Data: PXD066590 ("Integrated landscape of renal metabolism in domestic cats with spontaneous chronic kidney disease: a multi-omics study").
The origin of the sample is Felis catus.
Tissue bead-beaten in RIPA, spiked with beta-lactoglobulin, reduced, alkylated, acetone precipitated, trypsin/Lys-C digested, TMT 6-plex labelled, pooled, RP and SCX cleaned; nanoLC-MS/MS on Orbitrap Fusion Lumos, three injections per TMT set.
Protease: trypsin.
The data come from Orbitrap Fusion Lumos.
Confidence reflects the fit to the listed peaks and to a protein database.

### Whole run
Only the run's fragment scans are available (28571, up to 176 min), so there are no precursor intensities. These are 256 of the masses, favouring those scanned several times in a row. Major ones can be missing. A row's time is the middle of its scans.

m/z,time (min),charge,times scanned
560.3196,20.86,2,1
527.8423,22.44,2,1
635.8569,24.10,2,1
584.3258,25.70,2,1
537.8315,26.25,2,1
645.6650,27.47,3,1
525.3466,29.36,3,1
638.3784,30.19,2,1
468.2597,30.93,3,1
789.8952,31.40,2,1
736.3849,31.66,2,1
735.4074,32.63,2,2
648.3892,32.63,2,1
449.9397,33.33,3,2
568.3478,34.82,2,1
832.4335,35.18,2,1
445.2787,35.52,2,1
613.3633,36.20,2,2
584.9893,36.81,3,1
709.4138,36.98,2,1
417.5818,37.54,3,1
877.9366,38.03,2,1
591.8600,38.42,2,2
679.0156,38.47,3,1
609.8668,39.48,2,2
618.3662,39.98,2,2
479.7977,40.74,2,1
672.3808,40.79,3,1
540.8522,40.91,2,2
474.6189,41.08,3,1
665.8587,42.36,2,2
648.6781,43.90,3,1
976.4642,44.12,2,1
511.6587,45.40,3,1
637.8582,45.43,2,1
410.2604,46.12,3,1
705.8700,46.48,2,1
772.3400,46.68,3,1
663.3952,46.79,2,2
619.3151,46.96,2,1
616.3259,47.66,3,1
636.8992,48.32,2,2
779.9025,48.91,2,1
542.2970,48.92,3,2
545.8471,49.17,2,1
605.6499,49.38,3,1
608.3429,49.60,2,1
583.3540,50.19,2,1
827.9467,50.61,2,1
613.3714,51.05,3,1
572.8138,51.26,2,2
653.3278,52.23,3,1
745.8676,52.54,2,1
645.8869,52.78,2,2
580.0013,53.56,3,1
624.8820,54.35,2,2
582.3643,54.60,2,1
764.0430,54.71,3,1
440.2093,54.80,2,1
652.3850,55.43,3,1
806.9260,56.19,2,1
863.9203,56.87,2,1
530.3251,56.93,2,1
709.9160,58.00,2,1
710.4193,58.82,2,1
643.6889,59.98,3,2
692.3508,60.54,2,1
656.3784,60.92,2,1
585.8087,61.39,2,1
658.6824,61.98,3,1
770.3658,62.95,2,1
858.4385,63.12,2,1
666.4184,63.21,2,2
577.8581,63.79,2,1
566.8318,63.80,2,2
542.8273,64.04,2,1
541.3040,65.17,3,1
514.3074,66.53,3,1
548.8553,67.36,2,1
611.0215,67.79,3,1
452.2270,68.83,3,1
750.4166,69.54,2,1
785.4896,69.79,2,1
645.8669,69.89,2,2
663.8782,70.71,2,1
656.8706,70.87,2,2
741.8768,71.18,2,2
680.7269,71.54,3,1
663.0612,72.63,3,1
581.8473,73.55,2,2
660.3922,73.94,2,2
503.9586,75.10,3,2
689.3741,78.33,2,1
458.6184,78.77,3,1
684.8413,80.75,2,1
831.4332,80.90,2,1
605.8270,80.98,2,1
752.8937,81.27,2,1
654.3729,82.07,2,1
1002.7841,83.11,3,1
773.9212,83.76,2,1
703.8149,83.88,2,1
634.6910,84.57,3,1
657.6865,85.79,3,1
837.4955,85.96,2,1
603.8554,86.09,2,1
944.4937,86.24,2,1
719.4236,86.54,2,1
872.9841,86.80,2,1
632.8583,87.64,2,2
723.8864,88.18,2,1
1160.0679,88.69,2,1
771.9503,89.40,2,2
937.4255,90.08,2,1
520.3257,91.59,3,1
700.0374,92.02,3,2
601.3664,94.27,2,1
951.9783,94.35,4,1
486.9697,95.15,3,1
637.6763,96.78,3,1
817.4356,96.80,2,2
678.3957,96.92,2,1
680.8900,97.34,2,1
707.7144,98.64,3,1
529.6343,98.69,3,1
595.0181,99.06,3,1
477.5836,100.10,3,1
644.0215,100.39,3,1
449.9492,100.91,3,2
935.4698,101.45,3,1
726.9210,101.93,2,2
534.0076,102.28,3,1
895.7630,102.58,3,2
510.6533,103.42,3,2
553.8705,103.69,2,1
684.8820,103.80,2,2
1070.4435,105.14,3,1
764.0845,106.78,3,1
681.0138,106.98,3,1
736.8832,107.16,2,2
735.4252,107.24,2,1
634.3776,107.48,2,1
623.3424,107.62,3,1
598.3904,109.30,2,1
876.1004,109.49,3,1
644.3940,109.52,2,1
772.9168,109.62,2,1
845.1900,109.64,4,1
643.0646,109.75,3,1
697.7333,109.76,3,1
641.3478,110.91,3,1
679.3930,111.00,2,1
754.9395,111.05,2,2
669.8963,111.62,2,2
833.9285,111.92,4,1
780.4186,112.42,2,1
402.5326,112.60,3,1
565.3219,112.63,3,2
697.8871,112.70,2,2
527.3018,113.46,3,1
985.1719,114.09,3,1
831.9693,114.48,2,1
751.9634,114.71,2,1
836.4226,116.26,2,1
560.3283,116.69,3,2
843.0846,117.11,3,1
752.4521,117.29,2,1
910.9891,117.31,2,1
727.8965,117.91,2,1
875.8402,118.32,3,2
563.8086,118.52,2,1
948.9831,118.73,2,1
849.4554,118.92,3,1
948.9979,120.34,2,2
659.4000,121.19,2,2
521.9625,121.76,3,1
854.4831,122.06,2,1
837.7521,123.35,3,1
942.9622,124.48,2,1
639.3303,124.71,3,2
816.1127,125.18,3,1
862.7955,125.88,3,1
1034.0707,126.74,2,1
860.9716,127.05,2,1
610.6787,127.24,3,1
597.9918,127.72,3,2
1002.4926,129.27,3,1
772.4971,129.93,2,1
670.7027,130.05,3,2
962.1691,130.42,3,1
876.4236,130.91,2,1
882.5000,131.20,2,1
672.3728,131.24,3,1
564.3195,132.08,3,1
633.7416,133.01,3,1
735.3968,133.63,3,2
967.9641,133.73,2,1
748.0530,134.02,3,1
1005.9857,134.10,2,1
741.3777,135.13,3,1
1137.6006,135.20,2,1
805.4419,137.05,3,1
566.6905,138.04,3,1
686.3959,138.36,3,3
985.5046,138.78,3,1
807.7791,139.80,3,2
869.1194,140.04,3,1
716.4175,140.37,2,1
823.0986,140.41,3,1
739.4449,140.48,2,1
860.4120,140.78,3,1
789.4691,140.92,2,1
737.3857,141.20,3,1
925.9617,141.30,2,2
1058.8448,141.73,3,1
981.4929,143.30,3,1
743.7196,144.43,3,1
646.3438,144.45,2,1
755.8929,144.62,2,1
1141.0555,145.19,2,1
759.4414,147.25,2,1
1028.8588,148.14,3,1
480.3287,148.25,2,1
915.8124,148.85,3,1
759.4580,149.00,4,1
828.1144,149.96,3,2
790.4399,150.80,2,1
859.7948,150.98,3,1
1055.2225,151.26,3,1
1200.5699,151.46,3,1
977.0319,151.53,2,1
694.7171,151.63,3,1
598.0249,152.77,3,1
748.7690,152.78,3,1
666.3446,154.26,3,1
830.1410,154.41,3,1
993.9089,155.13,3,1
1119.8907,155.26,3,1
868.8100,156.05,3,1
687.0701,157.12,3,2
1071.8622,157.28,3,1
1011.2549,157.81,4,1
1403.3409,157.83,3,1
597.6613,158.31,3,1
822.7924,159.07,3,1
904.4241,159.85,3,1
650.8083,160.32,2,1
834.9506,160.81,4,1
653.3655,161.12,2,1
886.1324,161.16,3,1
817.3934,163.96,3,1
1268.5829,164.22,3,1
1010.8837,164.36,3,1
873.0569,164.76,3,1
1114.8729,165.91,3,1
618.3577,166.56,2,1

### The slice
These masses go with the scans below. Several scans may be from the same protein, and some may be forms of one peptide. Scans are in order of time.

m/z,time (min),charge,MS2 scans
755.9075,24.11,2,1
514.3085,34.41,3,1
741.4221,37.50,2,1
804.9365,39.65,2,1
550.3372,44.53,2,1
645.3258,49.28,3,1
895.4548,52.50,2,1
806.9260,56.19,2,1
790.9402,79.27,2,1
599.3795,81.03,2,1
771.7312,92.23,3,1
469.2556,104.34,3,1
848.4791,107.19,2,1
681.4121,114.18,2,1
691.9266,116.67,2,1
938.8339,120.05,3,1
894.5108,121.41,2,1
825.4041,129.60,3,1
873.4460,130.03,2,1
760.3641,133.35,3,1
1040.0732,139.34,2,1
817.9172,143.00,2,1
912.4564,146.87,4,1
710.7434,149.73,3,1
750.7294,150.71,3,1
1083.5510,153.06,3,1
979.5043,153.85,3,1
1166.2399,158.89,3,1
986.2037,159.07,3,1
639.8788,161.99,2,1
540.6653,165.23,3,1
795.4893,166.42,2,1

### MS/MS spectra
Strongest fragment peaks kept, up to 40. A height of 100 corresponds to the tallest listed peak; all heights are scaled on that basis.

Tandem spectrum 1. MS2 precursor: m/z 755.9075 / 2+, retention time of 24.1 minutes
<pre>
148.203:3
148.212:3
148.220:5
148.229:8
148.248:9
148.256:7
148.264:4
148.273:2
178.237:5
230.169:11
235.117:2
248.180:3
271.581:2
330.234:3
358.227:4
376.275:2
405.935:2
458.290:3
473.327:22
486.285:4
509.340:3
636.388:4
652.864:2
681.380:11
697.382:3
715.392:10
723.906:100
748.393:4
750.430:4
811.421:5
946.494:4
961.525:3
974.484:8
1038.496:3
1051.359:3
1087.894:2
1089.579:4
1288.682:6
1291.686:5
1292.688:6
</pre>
Top candidate: [+229.1629]-QQM[+15.9949]QNYPK[+229.1629]
Est. probability: 99%
Protein: CD63 antigen (CD63, Q76B49)
Fragment annotation:
cleaved tag 230.169
a1 330.234
b1 358.227
y1 376.275
a2 458.290
y2 473.327
b2 486.285
y3 636.388
b4-CH4SO 697.382
p-CH4SO^2+ 723.906
y4 750.430
b5-CH4SO 811.421
y6-CH4SO 961.525
b6-CH4SO 974.484
y7-CH4SO 1089.579

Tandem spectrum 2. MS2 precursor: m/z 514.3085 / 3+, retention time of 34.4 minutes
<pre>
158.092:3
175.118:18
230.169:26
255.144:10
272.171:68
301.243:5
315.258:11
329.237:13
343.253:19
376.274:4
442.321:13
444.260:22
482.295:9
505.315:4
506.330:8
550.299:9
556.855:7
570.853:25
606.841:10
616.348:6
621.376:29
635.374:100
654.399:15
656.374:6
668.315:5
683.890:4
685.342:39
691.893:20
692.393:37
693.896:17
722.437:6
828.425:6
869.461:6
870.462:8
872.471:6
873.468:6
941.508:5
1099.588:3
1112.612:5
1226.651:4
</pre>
Top candidate: [+229.1629]-VLPDK[+229.1629]EEPR
Est. probability: 99%
Protein: Cytochrome P450 family 4 subfamily F member 3 (CYP4F3, A0ABI8AG90)
Fragment annotation:
y1-NH3 158.092
y1 175.118
cleaved tag 230.169
y2-NH3 255.144
y2 272.171
a1 301.243
b1 329.237
b2 442.321
y5^2+ 444.260
b5^2+ 506.330
y7^2+ 550.299
b6^2+ 570.853
y8^2+ 606.841
int. K[+229.1629]EE 616.348
b7^2+ 635.374
b4 654.399
int. PDK[+229.1629]EE 828.425
y7 1099.588

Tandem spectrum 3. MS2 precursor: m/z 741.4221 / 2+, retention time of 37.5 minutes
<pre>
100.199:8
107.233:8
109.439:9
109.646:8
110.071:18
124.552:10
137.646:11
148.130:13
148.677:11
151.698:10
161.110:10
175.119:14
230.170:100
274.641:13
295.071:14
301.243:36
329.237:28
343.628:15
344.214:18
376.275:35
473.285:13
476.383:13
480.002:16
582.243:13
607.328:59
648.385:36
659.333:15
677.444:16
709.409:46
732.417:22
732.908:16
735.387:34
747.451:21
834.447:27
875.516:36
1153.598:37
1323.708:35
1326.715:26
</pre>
Top candidate: [+229.1629]-VYDQVGSQK[+229.1629]
Est. probability: 99%
Protein: Thimet oligopeptidase (THOP1, A0ABI7YAK7)
Fragment annotation:
cleaved tag 230.170
a1 301.243
b1 329.237
y1 376.275
b3 607.328
y4 648.385
p-H2O^2+ 732.417
p-NH3^2+ 732.908
b4 735.387
y5 747.451
b5 834.447
y6 875.516
y8 1153.598

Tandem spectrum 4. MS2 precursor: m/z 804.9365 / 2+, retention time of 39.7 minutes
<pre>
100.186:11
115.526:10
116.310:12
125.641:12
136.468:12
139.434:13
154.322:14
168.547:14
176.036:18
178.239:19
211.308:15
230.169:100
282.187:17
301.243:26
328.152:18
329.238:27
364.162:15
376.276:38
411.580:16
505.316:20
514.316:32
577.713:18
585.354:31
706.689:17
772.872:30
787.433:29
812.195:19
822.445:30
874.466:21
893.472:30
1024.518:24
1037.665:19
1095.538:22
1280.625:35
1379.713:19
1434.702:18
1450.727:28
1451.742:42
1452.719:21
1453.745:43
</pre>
Top candidate: [+229.1629]-VGQAMASTEEK[+229.1629]
Est. probability: 99%
Protein: Dolichyl-diphosphooligosaccharide--protein glycosyltransferase subunit STT3A (STT3A, A0ABI7XW83)
Fragment annotation:
cleaved tag 230.169
a1 301.243
b1 329.238
y1 376.276
y2 505.316
b3 514.316
b4 585.354
b6 787.433
y5 822.445
b7 874.466
y6 893.472
y7 1024.518
y8 1095.538
y10 1280.625

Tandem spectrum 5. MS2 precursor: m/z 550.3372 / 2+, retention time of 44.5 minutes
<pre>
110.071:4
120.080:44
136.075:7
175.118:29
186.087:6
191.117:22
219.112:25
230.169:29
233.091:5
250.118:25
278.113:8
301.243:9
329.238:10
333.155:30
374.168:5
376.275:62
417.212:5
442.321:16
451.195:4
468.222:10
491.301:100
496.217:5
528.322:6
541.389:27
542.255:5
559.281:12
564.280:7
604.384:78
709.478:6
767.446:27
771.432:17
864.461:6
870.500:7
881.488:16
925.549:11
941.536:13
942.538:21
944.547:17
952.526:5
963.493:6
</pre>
Top candidate: [+229.1629]-VLVPATDR
Est. probability: 99%
Protein: Eukaryotic translation initiation factor 3 subunit E (EIF3E, A0ABI7WE55)
Fragment annotation:
y1 175.118
cleaved tag 230.169
a1 301.243
b1 329.238
y3-NH3 374.168
b2 442.321
b3 541.389
y5-NH3 542.255
y5 559.281
b5 709.478
y7 771.432
b7 925.549

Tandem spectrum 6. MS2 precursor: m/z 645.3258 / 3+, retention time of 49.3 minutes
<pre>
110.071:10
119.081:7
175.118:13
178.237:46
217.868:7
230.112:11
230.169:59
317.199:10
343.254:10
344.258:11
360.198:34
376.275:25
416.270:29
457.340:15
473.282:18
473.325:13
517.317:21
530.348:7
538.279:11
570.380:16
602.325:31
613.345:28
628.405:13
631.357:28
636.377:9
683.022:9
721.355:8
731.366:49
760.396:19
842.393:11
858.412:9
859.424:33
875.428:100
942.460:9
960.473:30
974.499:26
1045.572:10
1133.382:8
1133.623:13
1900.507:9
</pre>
Top candidate: [+229.1629]-SVTNEDVTQEELGGAR
Est. probability: 99%
Protein: Propionyl-CoA carboxylase beta chain, mitochondrial (PCCB, A0ABI7ZI80)
Fragment annotation:
y1 175.118
int. TQ 230.112
cleaved tag 230.169
b1 317.199
y4 360.198
b2 416.270
y5 473.282
b3 517.317
y6 602.325
b4-H2O 613.345
b4 631.357
y7 731.366
b5 760.396
y8-NH3 842.393
y8 859.424
b6 875.428
y9-H2O 942.460
y9 960.473
b7 974.499

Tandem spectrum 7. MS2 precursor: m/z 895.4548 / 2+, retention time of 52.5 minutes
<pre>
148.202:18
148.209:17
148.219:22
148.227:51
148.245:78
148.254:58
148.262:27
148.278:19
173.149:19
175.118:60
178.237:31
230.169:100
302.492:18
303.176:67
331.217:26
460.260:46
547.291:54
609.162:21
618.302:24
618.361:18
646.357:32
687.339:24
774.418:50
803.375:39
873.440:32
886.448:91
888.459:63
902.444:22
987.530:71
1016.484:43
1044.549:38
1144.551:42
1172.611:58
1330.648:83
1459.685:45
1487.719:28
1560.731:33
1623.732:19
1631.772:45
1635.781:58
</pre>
Top candidate: [+229.1629]-TESVQNVGQWEQR
Est. probability: 99%
Protein: 11-beta-hydroxysteroid dehydrogenase type 2 (HSD11B2, A0ABI7W842)
Fragment annotation:
y1 175.118
cleaved tag 230.169
y2 303.176
b1 331.217
b2 460.260
b3 547.291
y4 618.302
a4 618.361
b4 646.357
b5 774.418
y6 803.375
p-H2O^2+ 886.448
b6 888.459
y7 902.444
b7 987.530
y8 1016.484
b8 1044.549
y9 1144.551
b9 1172.611
y11 1330.648
y12 1459.685
b11 1487.719

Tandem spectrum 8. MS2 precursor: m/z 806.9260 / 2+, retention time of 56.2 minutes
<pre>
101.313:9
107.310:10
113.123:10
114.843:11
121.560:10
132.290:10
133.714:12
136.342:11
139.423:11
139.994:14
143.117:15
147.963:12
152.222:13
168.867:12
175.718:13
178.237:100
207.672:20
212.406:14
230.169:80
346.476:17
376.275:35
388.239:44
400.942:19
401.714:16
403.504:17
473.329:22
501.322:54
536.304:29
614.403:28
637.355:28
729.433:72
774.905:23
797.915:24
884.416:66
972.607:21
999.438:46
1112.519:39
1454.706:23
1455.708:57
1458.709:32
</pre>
Top candidate: [+229.1629]-GTILDC[+57.0215]STC[+57.0215]K[+229.1629]
Est. probability: 99%
Protein: VWFA domain-containing protein (ITGA1, A0ABI7XSL0)
Fragment annotation:
cleaved tag 230.169
y1 376.275
b2 388.239
a3 473.329
b3 501.322
y2 536.304
b4 614.403
y3 637.355
b5 729.433
p-H2O^2+ 797.915
y5 884.416
y6 999.438
y7 1112.519

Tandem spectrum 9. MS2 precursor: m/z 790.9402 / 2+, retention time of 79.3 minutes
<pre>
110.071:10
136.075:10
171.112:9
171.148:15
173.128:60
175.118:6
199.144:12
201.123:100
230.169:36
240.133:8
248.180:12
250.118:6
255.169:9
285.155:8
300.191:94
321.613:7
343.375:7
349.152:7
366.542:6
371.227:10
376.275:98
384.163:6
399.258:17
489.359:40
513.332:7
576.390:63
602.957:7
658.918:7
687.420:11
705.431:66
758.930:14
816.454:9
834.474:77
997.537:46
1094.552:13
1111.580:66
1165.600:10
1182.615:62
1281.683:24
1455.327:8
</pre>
Top candidate: SIVVANYEESIK[+229.1629]
Est. probability: 99%
Protein: 4-hydroxyphenylpyruvate dioxygenase (HPD, A0ABI7Z1G3)
Fragment annotation:
imm. Y 136.075
int. VA 171.112
int. VV-CO 171.148
a2 173.128
int. VV 199.144
b2 201.123
cleaved tag 230.169
int. VAN 285.155
b3 300.191
int. ANY 349.152
y1 376.275
b4 399.258
y2 489.359
y3 576.390
y4-H2O 687.420
y4 705.431
y5 834.474
y6 997.537
y7-NH3 1094.552
y7 1111.580
y8 1182.615
y9 1281.683

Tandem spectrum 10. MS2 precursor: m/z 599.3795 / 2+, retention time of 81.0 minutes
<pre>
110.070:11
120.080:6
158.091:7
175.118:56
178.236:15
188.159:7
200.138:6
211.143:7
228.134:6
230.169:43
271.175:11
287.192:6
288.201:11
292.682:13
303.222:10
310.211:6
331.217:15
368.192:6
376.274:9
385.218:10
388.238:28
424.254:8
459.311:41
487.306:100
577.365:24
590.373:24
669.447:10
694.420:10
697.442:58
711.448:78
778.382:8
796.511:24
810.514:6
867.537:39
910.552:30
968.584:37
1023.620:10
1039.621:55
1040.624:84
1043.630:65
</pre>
Top candidate: [+229.1629]-TGVPIVNLR
Est. probability: 99%
Protein: Thrombospondin-like N-terminal domain-containing protein (COL18A1, A0ABI7ZPG2)
Fragment annotation:
y1-NH3 158.091
y1 175.118
int. NL-CO 200.138
int. PI 211.143
int. NL 228.134
cleaved tag 230.169
y2-NH3 271.175
y2 288.201
a1 303.222
int. VPI 310.211
b1 331.217
y3-NH3 385.218
b2 388.238
int. PIVN 424.254
a3 459.311
b3 487.306
p-H2O^2+ 590.373
a5 669.447
y6-NH3 694.420
b5 697.442
y6 711.448
b6 796.511
y7 810.514
y8 867.537
b7 910.552

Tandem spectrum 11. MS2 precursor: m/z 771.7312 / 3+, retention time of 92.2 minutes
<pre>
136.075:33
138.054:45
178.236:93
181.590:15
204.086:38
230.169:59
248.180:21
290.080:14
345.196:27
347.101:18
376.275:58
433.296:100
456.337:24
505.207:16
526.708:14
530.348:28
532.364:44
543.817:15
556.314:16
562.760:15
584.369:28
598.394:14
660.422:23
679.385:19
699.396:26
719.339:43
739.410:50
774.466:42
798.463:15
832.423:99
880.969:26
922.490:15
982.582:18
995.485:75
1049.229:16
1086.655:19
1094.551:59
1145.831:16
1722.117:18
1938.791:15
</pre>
Top candidate: [+229.1629]-TEDSGIYVC[+57.0215]EGVNQVGK[+229.1629]
Est. probability: 99%
Protein: Ig-like domain-containing protein (VCAM1, A0ABI7Z2Z2)
Fragment annotation:
imm. Y 136.075
cleaved tag 230.169
int. C[+57.0215]E 290.080
int. C[+57.0215]EG 347.101
y1 376.275
y2 433.296
y3 532.364
y4 660.422
b5 719.339
y5 774.466
b6 832.423
b7 995.485
b8 1094.551

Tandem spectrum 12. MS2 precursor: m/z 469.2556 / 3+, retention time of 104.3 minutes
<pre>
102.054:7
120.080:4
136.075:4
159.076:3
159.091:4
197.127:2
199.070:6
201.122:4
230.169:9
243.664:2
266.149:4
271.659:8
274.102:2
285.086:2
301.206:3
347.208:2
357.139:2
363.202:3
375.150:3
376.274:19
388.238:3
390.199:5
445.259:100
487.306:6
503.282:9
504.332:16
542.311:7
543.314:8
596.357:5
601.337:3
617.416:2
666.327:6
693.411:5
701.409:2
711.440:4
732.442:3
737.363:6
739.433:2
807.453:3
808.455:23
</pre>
Top candidate: SADTLWDIQK[+229.1629]
Est. probability: 99%
Protein: L-lactate dehydrogenase (LDHB, A0ABI7YQD8)
Fragment annotation:
b2 159.076
imm. W 159.091
cleaved tag 230.169
b3 274.102
b4-H2O 357.139
b4 375.150
y1 376.274
y2-NH3 487.306
y2 504.332
y3 617.416
y4 732.442

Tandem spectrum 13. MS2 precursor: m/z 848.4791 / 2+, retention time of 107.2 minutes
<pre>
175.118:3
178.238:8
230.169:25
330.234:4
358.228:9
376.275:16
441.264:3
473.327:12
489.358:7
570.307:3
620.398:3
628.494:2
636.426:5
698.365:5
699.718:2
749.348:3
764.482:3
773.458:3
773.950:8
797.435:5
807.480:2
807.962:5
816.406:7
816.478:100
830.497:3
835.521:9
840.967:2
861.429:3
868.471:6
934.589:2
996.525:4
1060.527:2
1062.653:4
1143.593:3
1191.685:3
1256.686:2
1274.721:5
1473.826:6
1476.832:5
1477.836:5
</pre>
Top candidate: [+229.1629]-QM[+15.9949]EQVAQFLK[+229.1629]
Est. probability: 99%
Protein: Transgelin (TAGLN, A0ABI8ADB1)
Fragment annotation:
cleaved tag 230.169
a1 330.234
b1 358.228
y1 376.275
b2-CH4SO 441.264
y2 489.358
b3-CH4SO 570.307
y3 636.426
b4-CH4SO 698.365
y4 764.482
b5-CH4SO 797.435
p-CH4SO^2+ 816.478
y5 835.521
b5 861.429
b6-CH4SO 868.471
y6 934.589
b7-CH4SO 996.525
b7 1060.527
y7 1062.653
b8-CH4SO 1143.593
y8 1191.685
b9-CH4SO 1256.686
y9-CH4SO 1274.721

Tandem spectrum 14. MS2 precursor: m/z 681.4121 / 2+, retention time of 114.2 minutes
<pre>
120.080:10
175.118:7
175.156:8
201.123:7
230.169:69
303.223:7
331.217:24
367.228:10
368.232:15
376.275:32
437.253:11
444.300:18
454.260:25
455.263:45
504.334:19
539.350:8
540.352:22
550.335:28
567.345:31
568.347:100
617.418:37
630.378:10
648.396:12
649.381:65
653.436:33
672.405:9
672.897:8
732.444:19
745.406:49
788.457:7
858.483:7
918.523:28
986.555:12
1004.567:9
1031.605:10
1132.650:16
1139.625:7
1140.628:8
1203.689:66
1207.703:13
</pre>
Against scan 12, this peptide measures about 43.94 Da lighter. Recurring here: scan 12's y1, y2, y3 and y4. Moved by the same mass: that scan's b4 to 331.217 (b1 here).
Top candidate: [+229.1629]-TLWDIQK[+229.1629]
Est. probability: 99%
Protein: L-lactate dehydrogenase (LDHB, A0ABI7YQD8)
Fragment annotation:
cleaved tag 230.169
a1 303.223
b1 331.217
y1 376.275
b2 444.300
y2 504.334
y3 617.418
b3 630.378
p-H2O^2+ 672.405
p-NH3^2+ 672.897
y4 732.444
b4 745.406
b5 858.483
y5 918.523
b6 986.555
y6 1031.605

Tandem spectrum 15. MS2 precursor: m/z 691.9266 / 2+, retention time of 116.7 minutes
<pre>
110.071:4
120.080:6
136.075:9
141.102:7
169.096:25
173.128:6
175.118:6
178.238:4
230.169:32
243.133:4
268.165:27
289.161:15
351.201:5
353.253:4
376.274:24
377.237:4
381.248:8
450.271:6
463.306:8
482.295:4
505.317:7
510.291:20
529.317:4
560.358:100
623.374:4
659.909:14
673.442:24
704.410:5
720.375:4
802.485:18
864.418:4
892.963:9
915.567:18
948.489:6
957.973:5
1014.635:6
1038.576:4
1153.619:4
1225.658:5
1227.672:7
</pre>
Top candidate: unknown

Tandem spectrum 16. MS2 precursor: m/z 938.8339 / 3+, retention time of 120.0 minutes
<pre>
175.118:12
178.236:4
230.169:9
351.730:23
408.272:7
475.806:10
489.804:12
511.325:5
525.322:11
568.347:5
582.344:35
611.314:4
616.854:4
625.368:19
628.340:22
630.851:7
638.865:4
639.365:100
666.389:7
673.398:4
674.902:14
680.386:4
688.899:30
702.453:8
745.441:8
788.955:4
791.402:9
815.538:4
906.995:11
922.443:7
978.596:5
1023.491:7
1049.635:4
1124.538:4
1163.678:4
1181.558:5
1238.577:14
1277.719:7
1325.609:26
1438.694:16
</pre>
Top candidate: [+229.1629]-K[+229.1629]DLYANNVLSGGTTMYPGIADR
Est. probability: 99%
Protein: a variant or close relative of Actin, cytoplasmic 1 (ACTB, A0ABI7WIJ4)
Fragment annotation:
y1 175.118
cleaved tag 230.169
b2^2+ 351.730
b3^2+ 408.272
b4^2+ 489.804
b5^2+ 525.322
b6^2+ 582.344
y6-NH3 611.314
y6 628.340
b7-NH3^2+ 630.851
b7^2+ 639.365
b8-NH3^2+ 680.386
b8^2+ 688.899
b2 702.453
b9^2+ 745.441
b10^2+ 788.955
y7 791.402
b3 815.538
y8 922.443
b4 978.596
y9 1023.491
b5 1049.635
y10 1124.538
b6 1163.678
y11 1181.558
y12 1238.577
b7 1277.719
y13 1325.609
y14 1438.694

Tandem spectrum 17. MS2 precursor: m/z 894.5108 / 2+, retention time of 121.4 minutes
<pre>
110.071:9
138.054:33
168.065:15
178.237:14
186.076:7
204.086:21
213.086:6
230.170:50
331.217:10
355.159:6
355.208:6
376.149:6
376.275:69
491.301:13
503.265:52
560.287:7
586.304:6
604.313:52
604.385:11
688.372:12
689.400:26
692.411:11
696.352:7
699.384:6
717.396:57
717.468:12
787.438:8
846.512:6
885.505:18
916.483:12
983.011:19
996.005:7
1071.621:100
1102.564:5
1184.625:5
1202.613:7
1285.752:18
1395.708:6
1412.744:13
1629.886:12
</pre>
Top candidate: [+229.1629]-TGDTIPQELLDK[+229.1629]
Est. probability: 99%
Protein: Thimet oligopeptidase (THOP1, A0ABI7YAK7)
Fragment annotation:
cleaved tag 230.170
b1 331.217
int. PQE 355.159
y1 376.275
y2 491.301
b3 503.265
b4-H2O 586.304
b4 604.313
y3 604.385
a5 689.400
int. PQELLD 696.352
b5-H2O 699.384
b5 717.396
y4 717.468
y5 846.512
p-H2O^2+ 885.505
y7 1071.621
b9 1184.625
y9 1285.752
b11-NH3 1395.708
b11 1412.744

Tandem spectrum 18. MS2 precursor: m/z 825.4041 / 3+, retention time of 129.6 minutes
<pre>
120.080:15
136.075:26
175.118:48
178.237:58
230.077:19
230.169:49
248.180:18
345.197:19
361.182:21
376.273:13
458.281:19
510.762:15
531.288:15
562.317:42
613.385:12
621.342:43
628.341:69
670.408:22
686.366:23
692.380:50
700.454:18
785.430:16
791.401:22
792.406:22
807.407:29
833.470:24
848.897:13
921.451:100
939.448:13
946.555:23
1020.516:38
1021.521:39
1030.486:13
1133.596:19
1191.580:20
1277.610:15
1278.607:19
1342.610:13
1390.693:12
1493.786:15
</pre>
Relative to scan 16, the neutral mass is about 340.29 Da lighter. The peaks in common include scan 16's y1, y6 and y7.
Top candidate: [+229.1629]-DLYAN[+0.9840]NVLSGGTTM[+15.9949]YPGIADR
Est. probability: 95%
Protein: a variant or close relative of Actin, cytoplasmic 1 (ACTB, A0ABI7WIJ4)
Fragment annotation:
imm. Y 136.075
y1 175.118
int. N[+0.9840]N 230.077
cleaved tag 230.169
b1 345.197
y3 361.182
b2 458.281
y5 531.288
b3 621.342
y6 628.341
b4 692.380
y7 791.401
y7 isotope 792.406
b5 807.407
b6 921.451
b7 1020.516
b7 isotope 1021.521
b8 1133.596
y13-CH4SO 1277.610
y13-CH4SO isotope 1278.607
y14-CH4SO 1390.693

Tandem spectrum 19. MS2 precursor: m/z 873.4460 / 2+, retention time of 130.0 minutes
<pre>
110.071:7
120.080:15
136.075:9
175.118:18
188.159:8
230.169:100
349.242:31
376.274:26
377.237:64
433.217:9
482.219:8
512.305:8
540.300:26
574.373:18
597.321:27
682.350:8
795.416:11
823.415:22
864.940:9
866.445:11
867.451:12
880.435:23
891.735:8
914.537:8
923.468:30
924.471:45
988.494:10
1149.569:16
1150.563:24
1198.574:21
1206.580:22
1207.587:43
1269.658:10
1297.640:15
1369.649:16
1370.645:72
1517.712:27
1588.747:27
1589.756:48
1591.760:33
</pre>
Top candidate: [+229.1629]-FYGPEGPYGVFAGR
Est. probability: 90%
Protein: Membrane-associated progesterone receptor component 1 (PGRMC1, M3WUA3)
Fragment annotation:
imm. F 120.080
imm. Y 136.075
y1 175.118
cleaved tag 230.169
a1 349.242
b1 377.237
y4-NH3 433.217
a2 512.305
b2 540.300
b3 597.321
a5 795.416
b5 823.415
y8 866.445
y8 isotope 867.451
b6 880.435
y9 923.468
y11 1149.569
y12 1206.580
y13 1369.649

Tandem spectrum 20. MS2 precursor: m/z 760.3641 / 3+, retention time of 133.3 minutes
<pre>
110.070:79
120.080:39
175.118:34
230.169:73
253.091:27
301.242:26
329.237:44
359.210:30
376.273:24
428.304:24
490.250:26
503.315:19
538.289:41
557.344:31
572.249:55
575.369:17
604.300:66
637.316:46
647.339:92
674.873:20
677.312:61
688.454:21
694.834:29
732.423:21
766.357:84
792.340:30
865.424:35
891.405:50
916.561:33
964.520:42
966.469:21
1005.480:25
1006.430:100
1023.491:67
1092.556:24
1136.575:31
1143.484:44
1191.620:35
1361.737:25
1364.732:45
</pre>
Top candidate: [+229.1629]-EMFEVTGLHDVDQGWMR
Est. probability: 99%
Protein: Chitinase domain-containing protein 1 (A0ABI7W529)
Fragment annotation:
imm. H 110.070
imm. F 120.080
y1 175.118
cleaved tag 230.169
int. HD 253.091
b1 359.210
b2 490.250
y9^2+ 572.249
b3 637.316
y5 677.312
b10^2+ 694.834
b4 766.357
y6 792.340
b5 865.424
y7 891.405
b6 966.469
b7-H2O 1005.480
y8 1006.430
b7 1023.491
b8 1136.575
y9 1143.484

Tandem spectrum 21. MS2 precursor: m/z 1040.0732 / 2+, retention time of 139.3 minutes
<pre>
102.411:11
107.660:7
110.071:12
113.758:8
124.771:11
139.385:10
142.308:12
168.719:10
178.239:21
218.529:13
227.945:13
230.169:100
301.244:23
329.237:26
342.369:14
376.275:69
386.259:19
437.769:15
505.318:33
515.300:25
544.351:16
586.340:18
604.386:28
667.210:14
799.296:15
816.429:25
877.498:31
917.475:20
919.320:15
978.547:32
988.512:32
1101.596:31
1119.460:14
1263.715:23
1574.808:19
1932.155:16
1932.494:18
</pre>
Top candidate: [+229.1629]-VGEATETALTC[+57.0215]LVEK[+229.1629]
Est. probability: 99%
Protein: a variant or close relative of Sarcoplasmic/endoplasmic reticulum calcium ATPase 2 (ATP2A2, Q00779)
Fragment annotation:
cleaved tag 230.169
a1 301.244
b1 329.237
y1 376.275
b2 386.259
y2 505.318
b3 515.300
b4 586.340
y3 604.386
b6 816.429
y5 877.498
b7 917.475
y6 978.547
b8 988.512
b9 1101.596
y9 1263.715

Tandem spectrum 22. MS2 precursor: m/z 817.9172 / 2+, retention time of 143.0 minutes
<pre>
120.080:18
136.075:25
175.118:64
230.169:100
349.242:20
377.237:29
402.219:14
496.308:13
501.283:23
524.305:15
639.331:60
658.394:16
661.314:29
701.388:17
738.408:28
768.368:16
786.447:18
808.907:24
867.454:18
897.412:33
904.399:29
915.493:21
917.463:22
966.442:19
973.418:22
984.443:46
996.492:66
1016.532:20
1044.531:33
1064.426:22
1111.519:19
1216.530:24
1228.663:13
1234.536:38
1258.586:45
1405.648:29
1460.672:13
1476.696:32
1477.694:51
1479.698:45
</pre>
Top candidate: [+229.1629]-FFDEESYSLLR
Est. probability: 99%
Protein: Translocon-associated protein subunit delta (SSR4, A0ABI7VS97)
Fragment annotation:
imm. F 120.080
imm. Y 136.075
y1 175.118
cleaved tag 230.169
a1 349.242
b1 377.237
a2 496.308
b2 524.305
b3 639.331
y6 738.408
b4 768.368
p-H2O^2+ 808.907
y7 867.454
b5 897.412
b6-H2O 966.442
b6 984.443
y8 996.492
y9 1111.519
b8-H2O 1216.530
b8 1234.536
y10 1258.586

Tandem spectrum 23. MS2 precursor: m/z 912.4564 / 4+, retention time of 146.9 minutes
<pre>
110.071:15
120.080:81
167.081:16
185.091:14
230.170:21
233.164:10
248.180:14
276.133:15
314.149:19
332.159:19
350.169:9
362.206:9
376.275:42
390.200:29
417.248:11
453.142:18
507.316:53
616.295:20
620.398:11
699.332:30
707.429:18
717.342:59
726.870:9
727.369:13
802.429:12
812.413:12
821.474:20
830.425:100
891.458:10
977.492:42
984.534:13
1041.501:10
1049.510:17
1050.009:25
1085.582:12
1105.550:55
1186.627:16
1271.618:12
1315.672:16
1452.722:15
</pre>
Top candidate: [+229.1629]-C[+57.0215]PETLFQPSFIGMESAGIHETTYNSIMK[+229.1629]
Est. probability: 99%
Protein: a variant or close relative of Actin, cytoplasmic 1 (ACTB, A0ABI7WIJ4)
Fragment annotation:
imm. H 110.071
imm. F 120.080
int. PS-H2O 167.081
int. PS 185.091
cleaved tag 230.170
int. FQ 276.133
int. PSF-H2O 314.149
int. PSF 332.159
a1 362.206
y1 376.275
b1 390.200
y2 507.316
b3 616.295
y3 620.398
b4-H2O 699.332
y4 707.429
b4 717.342
y10^2+ 726.870
y10^2+ isotope 727.369
a5 802.429
b5-H2O 812.413
y5 821.474
b5 830.425
b6 977.492
y6 984.534
y17^2+ 1049.510
y17^2+ isotope 1050.009
y7 1085.582
b7 1105.550
y8 1186.627
y21^2+ 1271.618
y9 1315.672
y10 1452.722

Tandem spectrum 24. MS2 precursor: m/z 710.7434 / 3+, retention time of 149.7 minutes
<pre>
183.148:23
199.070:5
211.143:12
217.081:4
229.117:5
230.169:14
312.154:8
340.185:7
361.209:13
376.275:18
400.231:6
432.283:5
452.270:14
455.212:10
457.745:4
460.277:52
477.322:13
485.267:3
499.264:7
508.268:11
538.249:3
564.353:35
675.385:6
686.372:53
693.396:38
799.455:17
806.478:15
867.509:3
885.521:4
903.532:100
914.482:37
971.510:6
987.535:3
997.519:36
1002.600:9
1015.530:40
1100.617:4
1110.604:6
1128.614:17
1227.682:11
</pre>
Top candidate: [+229.1629]-MVPELDTIVPLESTK[+229.1629]
Est. probability: 99%
Protein: Propionyl-CoA carboxylase beta chain, mitochondrial (PCCB, A0ABI7ZI80)
Fragment annotation:
int. PL-CO 183.148
int. DT-H2O 199.070
int. PL 211.143
int. DT 217.081
int. LD 229.117
cleaved tag 230.169
int. PEL 340.185
b1 361.209
y1 376.275
a2 432.283
y6^2+ 452.270
int. PELD 455.212
b2 460.277
y2 477.322
y3 564.353
y4-H2O 675.385
b4 686.372
y4 693.396
b5 799.455
y5 806.478
y6 903.532
b6 914.482
a7 987.535
b7-H2O 997.519
y7 1002.600
b7 1015.530
a8 1100.617
b8-H2O 1110.604
b8 1128.614
b9 1227.682

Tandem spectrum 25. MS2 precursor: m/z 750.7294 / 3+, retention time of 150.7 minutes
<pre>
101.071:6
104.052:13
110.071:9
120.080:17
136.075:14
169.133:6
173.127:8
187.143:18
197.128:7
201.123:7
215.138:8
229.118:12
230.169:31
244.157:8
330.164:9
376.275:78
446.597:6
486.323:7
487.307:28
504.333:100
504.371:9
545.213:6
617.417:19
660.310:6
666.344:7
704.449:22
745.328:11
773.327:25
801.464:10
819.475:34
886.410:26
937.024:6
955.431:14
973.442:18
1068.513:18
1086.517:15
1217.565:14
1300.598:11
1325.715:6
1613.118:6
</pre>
Top candidate: LDMFEHISLMTLDSLQK[+229.1629]
Est. probability: 99%
Protein: Cytochrome P450 family 4 subfamily F member 3 (CYP4F3, A0ABI8AG90)
Fragment annotation:
imm. Q 101.071
imm. M 104.052
imm. H 110.071
imm. F 120.080
int. TL-CO 187.143
int. TL-H2O 197.128
a2 201.123
int. TL 215.138
b2 229.118
cleaved tag 230.169
y2-NH3^2+ 244.157
int. TLD 330.164
y1 376.275
y2-H2O 486.323
y2-NH3 487.307
y2 504.333
int. MFEH 545.213
y3 617.417
y4 704.449
a6 745.328
b6 773.327
y5-H2O 801.464
y5 819.475
b7 886.410
b8-H2O 955.431
b8 973.442
b9-H2O 1068.513
b9 1086.517
b10 1217.565
b11-H2O 1300.598

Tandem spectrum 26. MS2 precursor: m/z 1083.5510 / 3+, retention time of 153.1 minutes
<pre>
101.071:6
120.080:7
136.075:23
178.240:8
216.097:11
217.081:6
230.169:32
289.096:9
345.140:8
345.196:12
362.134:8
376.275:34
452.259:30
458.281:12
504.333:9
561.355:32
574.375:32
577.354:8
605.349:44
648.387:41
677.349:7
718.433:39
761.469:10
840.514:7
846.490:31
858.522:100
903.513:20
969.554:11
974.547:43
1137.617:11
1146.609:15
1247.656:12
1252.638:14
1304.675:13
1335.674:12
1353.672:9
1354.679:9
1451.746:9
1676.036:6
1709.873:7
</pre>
Top candidate: [+229.1629]-DLFIQGAYDTVSQEFGTC[+57.0215]QPLSGQK[+229.1629] via the M+1 peak
Est. probability: 99%
Protein: Dipeptidyl peptidase 7 (DPP7, A0ABI7YSY0)
Fragment annotation:
imm. Q 101.071
imm. F 120.080
imm. Y 136.075
int. SQ 216.097
int. DT 217.081
cleaved tag 230.169
int. C[+57.0215]Q 289.096
int. SQE 345.140
b1 345.196
y1 376.275
b2 458.281
y2 504.333
y3 561.355
a3 577.354
b3 605.349
y4 648.387
b4 718.433
y5 761.469
y6-H2O 840.514
b5 846.490
y6 858.522
b6 903.513
y7-NH3 969.554
b7 974.547
b8 1137.617
y8 1146.609
y9 1247.656
b9 1252.638
y10 1304.675
b10-H2O 1335.674
b10 1353.672
b10 isotope 1354.679
y11 1451.746

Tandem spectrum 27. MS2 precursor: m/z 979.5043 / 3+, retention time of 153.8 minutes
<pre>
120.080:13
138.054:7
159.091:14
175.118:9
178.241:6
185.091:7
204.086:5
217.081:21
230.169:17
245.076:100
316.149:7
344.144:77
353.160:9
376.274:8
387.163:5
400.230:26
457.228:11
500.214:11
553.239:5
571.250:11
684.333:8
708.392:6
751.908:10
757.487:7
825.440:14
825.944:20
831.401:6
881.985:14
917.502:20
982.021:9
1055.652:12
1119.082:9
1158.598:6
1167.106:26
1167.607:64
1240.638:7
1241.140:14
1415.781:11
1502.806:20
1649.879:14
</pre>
Top candidate: DEVLFPSWEALFSGSSEGQLK[+229.1629]PGAR
Est. probability: 99%
Protein: Thrombospondin-like N-terminal domain-containing protein (COL18A1, A0ABI7ZPG2)
Fragment annotation:
imm. F 120.080
imm. W 159.091
y1 175.118
int. PS 185.091
a2 217.081
cleaved tag 230.169
b2 245.076
a3 316.149
b3 344.144
int. WEA 387.163
y4 400.230
b4 457.228
int. PSWE 500.214
int. PSWEA 571.250
int. PSWEAL 684.333
y12^2+ 708.392
y13^2+ 751.908
y5 757.487
y14^2+ 825.440
y14^2+ isotope 825.944
y15^2+ 881.985
y16^2+ 917.502
y17^2+ 982.021
y8 1055.652
y20-NH3^2+ 1158.598
y20^2+ 1167.106
y20^2+ isotope 1167.607
y21^2+ 1240.638
y21^2+ isotope 1241.140
y12 1415.781
y13 1502.806
y14 1649.879

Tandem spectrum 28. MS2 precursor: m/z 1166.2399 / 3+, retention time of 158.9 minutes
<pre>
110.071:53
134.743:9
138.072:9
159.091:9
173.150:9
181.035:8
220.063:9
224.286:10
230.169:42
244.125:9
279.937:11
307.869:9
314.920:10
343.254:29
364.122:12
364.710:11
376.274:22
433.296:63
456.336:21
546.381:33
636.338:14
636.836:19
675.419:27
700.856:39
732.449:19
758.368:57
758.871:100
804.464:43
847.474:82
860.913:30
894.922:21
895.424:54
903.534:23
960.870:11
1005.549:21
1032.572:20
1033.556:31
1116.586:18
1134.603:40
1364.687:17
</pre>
Top candidate: [+229.1629]-LLFEDWTHEDFGSVLDSEDEVEELGK[+229.1629]
Est. probability: 99%
Protein: Chitinase domain-containing protein 1 (A0ABI7W529)
Fragment annotation:
imm. H 110.071
imm. W 159.091
cleaved tag 230.169
b1 343.254
y1 376.274
y2 433.296
b2 456.336
y3 546.381
b8^2+ 636.338
b8^2+ isotope 636.836
y4 675.419
b9^2+ 700.856
b4 732.449
b10^2+ 758.368
b10^2+ isotope 758.871
y5 804.464
b5 847.474
b13-H2O^2+ 894.922
y6 903.534
y7 1032.572
b6 1033.556
b7-H2O 1116.586
b7 1134.603

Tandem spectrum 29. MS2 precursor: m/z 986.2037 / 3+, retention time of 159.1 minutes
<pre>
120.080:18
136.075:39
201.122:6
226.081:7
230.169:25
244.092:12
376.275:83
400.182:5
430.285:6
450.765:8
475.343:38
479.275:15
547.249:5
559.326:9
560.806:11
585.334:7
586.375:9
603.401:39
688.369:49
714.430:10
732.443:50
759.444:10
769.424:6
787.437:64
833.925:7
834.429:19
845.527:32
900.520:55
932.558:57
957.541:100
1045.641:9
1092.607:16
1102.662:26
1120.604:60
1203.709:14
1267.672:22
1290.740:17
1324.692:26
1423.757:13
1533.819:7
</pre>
Top candidate: [+229.1629]-TVEEVLGYFGVNESTGLSLEQVK[+229.1629]
Est. probability: 99%
Protein: Sarcoplasmic/endoplasmic reticulum calcium ATPase 2 (ATP2A2, Q00779)
Fragment annotation:
imm. F 120.080
imm. Y 136.075
int. LS 201.122
int. NE-H2O 226.081
cleaved tag 230.169
int. NE 244.092
y1 376.275
int. GVNE 400.182
b2 430.285
y2 475.343
b3 559.326
y3-NH3 586.375
y3 603.401
b4 688.369
y4-H2O 714.430
y4 732.443
a5 759.444
b5-H2O 769.424
b5 787.437
y5 845.527
b6 900.520
y6 932.558
b7 957.541
y7 1045.641
a8 1092.607
y8 1102.662
b8 1120.604
y9 1203.709
b9 1267.672
y10 1290.740
b10 1324.692
b11 1423.757
y12 1533.819

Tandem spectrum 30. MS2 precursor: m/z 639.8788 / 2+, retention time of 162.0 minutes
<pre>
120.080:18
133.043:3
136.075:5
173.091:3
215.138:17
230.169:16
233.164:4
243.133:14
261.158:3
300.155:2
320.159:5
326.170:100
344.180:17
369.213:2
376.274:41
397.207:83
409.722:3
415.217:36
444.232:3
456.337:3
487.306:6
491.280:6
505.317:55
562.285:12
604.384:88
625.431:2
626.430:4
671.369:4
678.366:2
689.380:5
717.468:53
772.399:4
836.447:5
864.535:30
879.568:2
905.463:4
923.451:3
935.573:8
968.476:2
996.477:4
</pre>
Top candidate: ITPYSLDIK[+229.1629]
Est. probability: 95%
Protein: DNA-dependent protein kinase catalytic subunit (PRKDC, A0ABI7XI95)
Fragment annotation:
imm. Y 136.075
b2 215.138
cleaved tag 230.169
y1 376.274
b5 562.285
y3 604.384
y4 717.468

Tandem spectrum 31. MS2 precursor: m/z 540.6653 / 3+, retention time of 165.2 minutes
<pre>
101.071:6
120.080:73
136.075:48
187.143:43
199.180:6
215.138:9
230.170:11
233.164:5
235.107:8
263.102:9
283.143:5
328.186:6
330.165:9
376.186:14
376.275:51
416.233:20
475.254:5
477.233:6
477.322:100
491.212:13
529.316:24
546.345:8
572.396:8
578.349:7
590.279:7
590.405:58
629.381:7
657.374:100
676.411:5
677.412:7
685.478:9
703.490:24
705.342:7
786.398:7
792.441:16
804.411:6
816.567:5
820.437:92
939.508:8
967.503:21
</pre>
Top candidate: TLDFIDVLLLTK[+229.1629]
Est. probability: 99%
Protein: Cytochrome P450 family 4 subfamily F member 3 (CYP4F3, A0ABI8AG90)
Fragment annotation:
imm. F 120.080
a2 187.143
b2 215.138
cleaved tag 230.170
int. DF-CO 235.107
int. DF 263.102
int. IDV 328.186
b3 330.165
int. LDF 376.186
y1 376.275
int. FIDV 475.254
b4 477.233
y2 477.322
int. DFID 491.212
y3-H2O 572.396
y3 590.405
y4-H2O 685.478
y4 703.490
b6 705.342
b7-H2O 786.398
b7 804.411
y5 816.567

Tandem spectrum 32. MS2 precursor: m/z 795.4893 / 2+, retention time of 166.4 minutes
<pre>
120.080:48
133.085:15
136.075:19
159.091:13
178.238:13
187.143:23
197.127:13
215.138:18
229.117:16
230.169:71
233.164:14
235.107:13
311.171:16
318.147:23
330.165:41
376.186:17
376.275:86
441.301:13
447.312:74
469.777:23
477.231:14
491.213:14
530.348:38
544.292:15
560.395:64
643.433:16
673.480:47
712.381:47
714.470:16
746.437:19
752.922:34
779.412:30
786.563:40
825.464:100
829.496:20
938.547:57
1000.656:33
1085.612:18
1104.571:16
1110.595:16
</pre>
Top candidate: TLDFIDVLLLAK[+229.1629]
Est. probability: 99%
Protein: a variant or close relative of Cytochrome P450 family 4 subfamily F member 3 (CYP4F3, A0ABI8AG90)
Fragment annotation:
imm. F 120.080
a2 187.143
b2-H2O 197.127
b2 215.138
int. LD 229.117
cleaved tag 230.169
b3 330.165
int. LDF 376.186
y1 376.275
y2 447.312
b4 477.231
int. DFID 491.213
y3 560.395
y4 673.480
y5 786.563
y7 1000.656

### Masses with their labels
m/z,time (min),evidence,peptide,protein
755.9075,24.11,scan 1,[+229.1629]-QQM[+15.9949]QNYPK[+229.1629],CD63
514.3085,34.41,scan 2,[+229.1629]-VLPDK[+229.1629]EEPR,CYP4F3
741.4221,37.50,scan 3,[+229.1629]-VYDQVGSQK[+229.1629],THOP1
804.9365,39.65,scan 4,[+229.1629]-VGQAMASTEEK[+229.1629],STT3A
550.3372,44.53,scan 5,[+229.1629]-VLVPATDR,EIF3E
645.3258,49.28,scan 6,[+229.1629]-SVTNEDVTQEELGGAR,PCCB
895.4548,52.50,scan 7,[+229.1629]-TESVQNVGQWEQR,HSD11B2
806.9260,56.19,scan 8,[+229.1629]-GTILDC[+57.0215]STC[+57.0215]K[+229.1629],ITGA1
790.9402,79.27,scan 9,SIVVANYEESIK[+229.1629],HPD
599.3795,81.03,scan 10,[+229.1629]-TGVPIVNLR,COL18A1
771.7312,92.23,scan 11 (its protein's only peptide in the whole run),[+229.1629]-TEDSGIYVC[+57.0215]EGVNQVGK[+229.1629],VCAM1 (rests on one peptide)
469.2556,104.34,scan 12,SADTLWDIQK[+229.1629],LDHB
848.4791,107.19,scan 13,[+229.1629]-QM[+15.9949]EQVAQFLK[+229.1629],TAGLN
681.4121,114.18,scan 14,[+229.1629]-TLWDIQK[+229.1629],LDHB
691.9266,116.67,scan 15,unassigned,-
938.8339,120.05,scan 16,[+229.1629]-K[+229.1629]DLYANNVLSGGTTMYPGIADR,a variant or close relative of ACTB
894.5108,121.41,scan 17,[+229.1629]-TGDTIPQELLDK[+229.1629],THOP1
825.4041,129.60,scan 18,[+229.1629]-DLYAN[+0.9840]NVLSGGTTM[+15.9949]YPGIADR,a variant or close relative of ACTB
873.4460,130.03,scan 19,[+229.1629]-FYGPEGPYGVFAGR,PGRMC1
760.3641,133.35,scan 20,[+229.1629]-EMFEVTGLHDVDQGWMR,Chitinase domain-containing protein 1 (A0ABI7W529)
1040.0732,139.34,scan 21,[+229.1629]-VGEATETALTC[+57.0215]LVEK[+229.1629],a variant or close relative of ATP2A2
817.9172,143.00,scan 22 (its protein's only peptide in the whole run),[+229.1629]-FFDEESYSLLR,SSR4 (rests on one peptide)
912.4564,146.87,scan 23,[+229.1629]-C[+57.0215]PETLFQPSFIGMESAGIHETTYNSIMK[+229.1629],a variant or close relative of ACTB
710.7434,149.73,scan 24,[+229.1629]-MVPELDTIVPLESTK[+229.1629],PCCB
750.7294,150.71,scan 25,LDMFEHISLMTLDSLQK[+229.1629],CYP4F3
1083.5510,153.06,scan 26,[+229.1629]-DLFIQGAYDTVSQEFGTC[+57.0215]QPLSGQK[+229.1629] via the M+1 peak,DPP7
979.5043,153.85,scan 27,DEVLFPSWEALFSGSSEGQLK[+229.1629]PGAR,COL18A1
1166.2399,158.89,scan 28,[+229.1629]-LLFEDWTHEDFGSVLDSEDEVEELGK[+229.1629],Chitinase domain-containing protein 1 (A0ABI7W529)
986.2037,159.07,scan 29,[+229.1629]-TVEEVLGYFGVNESTGLSLEQVK[+229.1629],ATP2A2
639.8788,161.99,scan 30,ITPYSLDIK[+229.1629],PRKDC
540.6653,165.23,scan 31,TLDFIDVLLLTK[+229.1629],CYP4F3
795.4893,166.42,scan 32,TLDFIDVLLLAK[+229.1629],a variant or close relative of CYP4F3

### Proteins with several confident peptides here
- Scans 2, 25, 31 and 32: 4 peptides of Cytochrome P450 family 4 subfamily F member 3 (CYP4F3, A0ABI8AG90) or of its close relatives.
- Scans 3 and 17: 2 peptides of Thimet oligopeptidase (THOP1, A0ABI7YAK7). These scans cover residues 47-55 and 526-537 of its 686 residues.
- Scans 6 and 24: 2 peptides of Propionyl-CoA carboxylase beta chain, mitochondrial (PCCB, A0ABI7ZI80). These scans cover residues 233-248 and 298-312 of its 539 residues.
- Scans 10 and 27: 2 peptides of Thrombospondin-like N-terminal domain-containing protein (COL18A1, A0ABI7ZPG2). These scans cover residues 1374-1407 of its 1492 residues.
- Scans 12 and 14: 2 peptides of L-lactate dehydrogenase (LDHB, A0ABI7YQD8). These scans cover residues 337-346 of its 351 residues.
- Scans 16, 18 and 23: 3 peptides of Actin, cytoplasmic 1 (ACTB, A0ABI7WIJ4) or of its close relatives.
- Scans 20 and 28: 2 peptides of Chitinase domain-containing protein 1 (A0ABI7W529). These scans cover residues 197-213 and 228-253 of its 508 residues.
- Scans 21 and 29: 2 peptides of Sarcoplasmic/endoplasmic reticulum calcium ATPase 2 (ATP2A2, Q00779) or of its close relatives.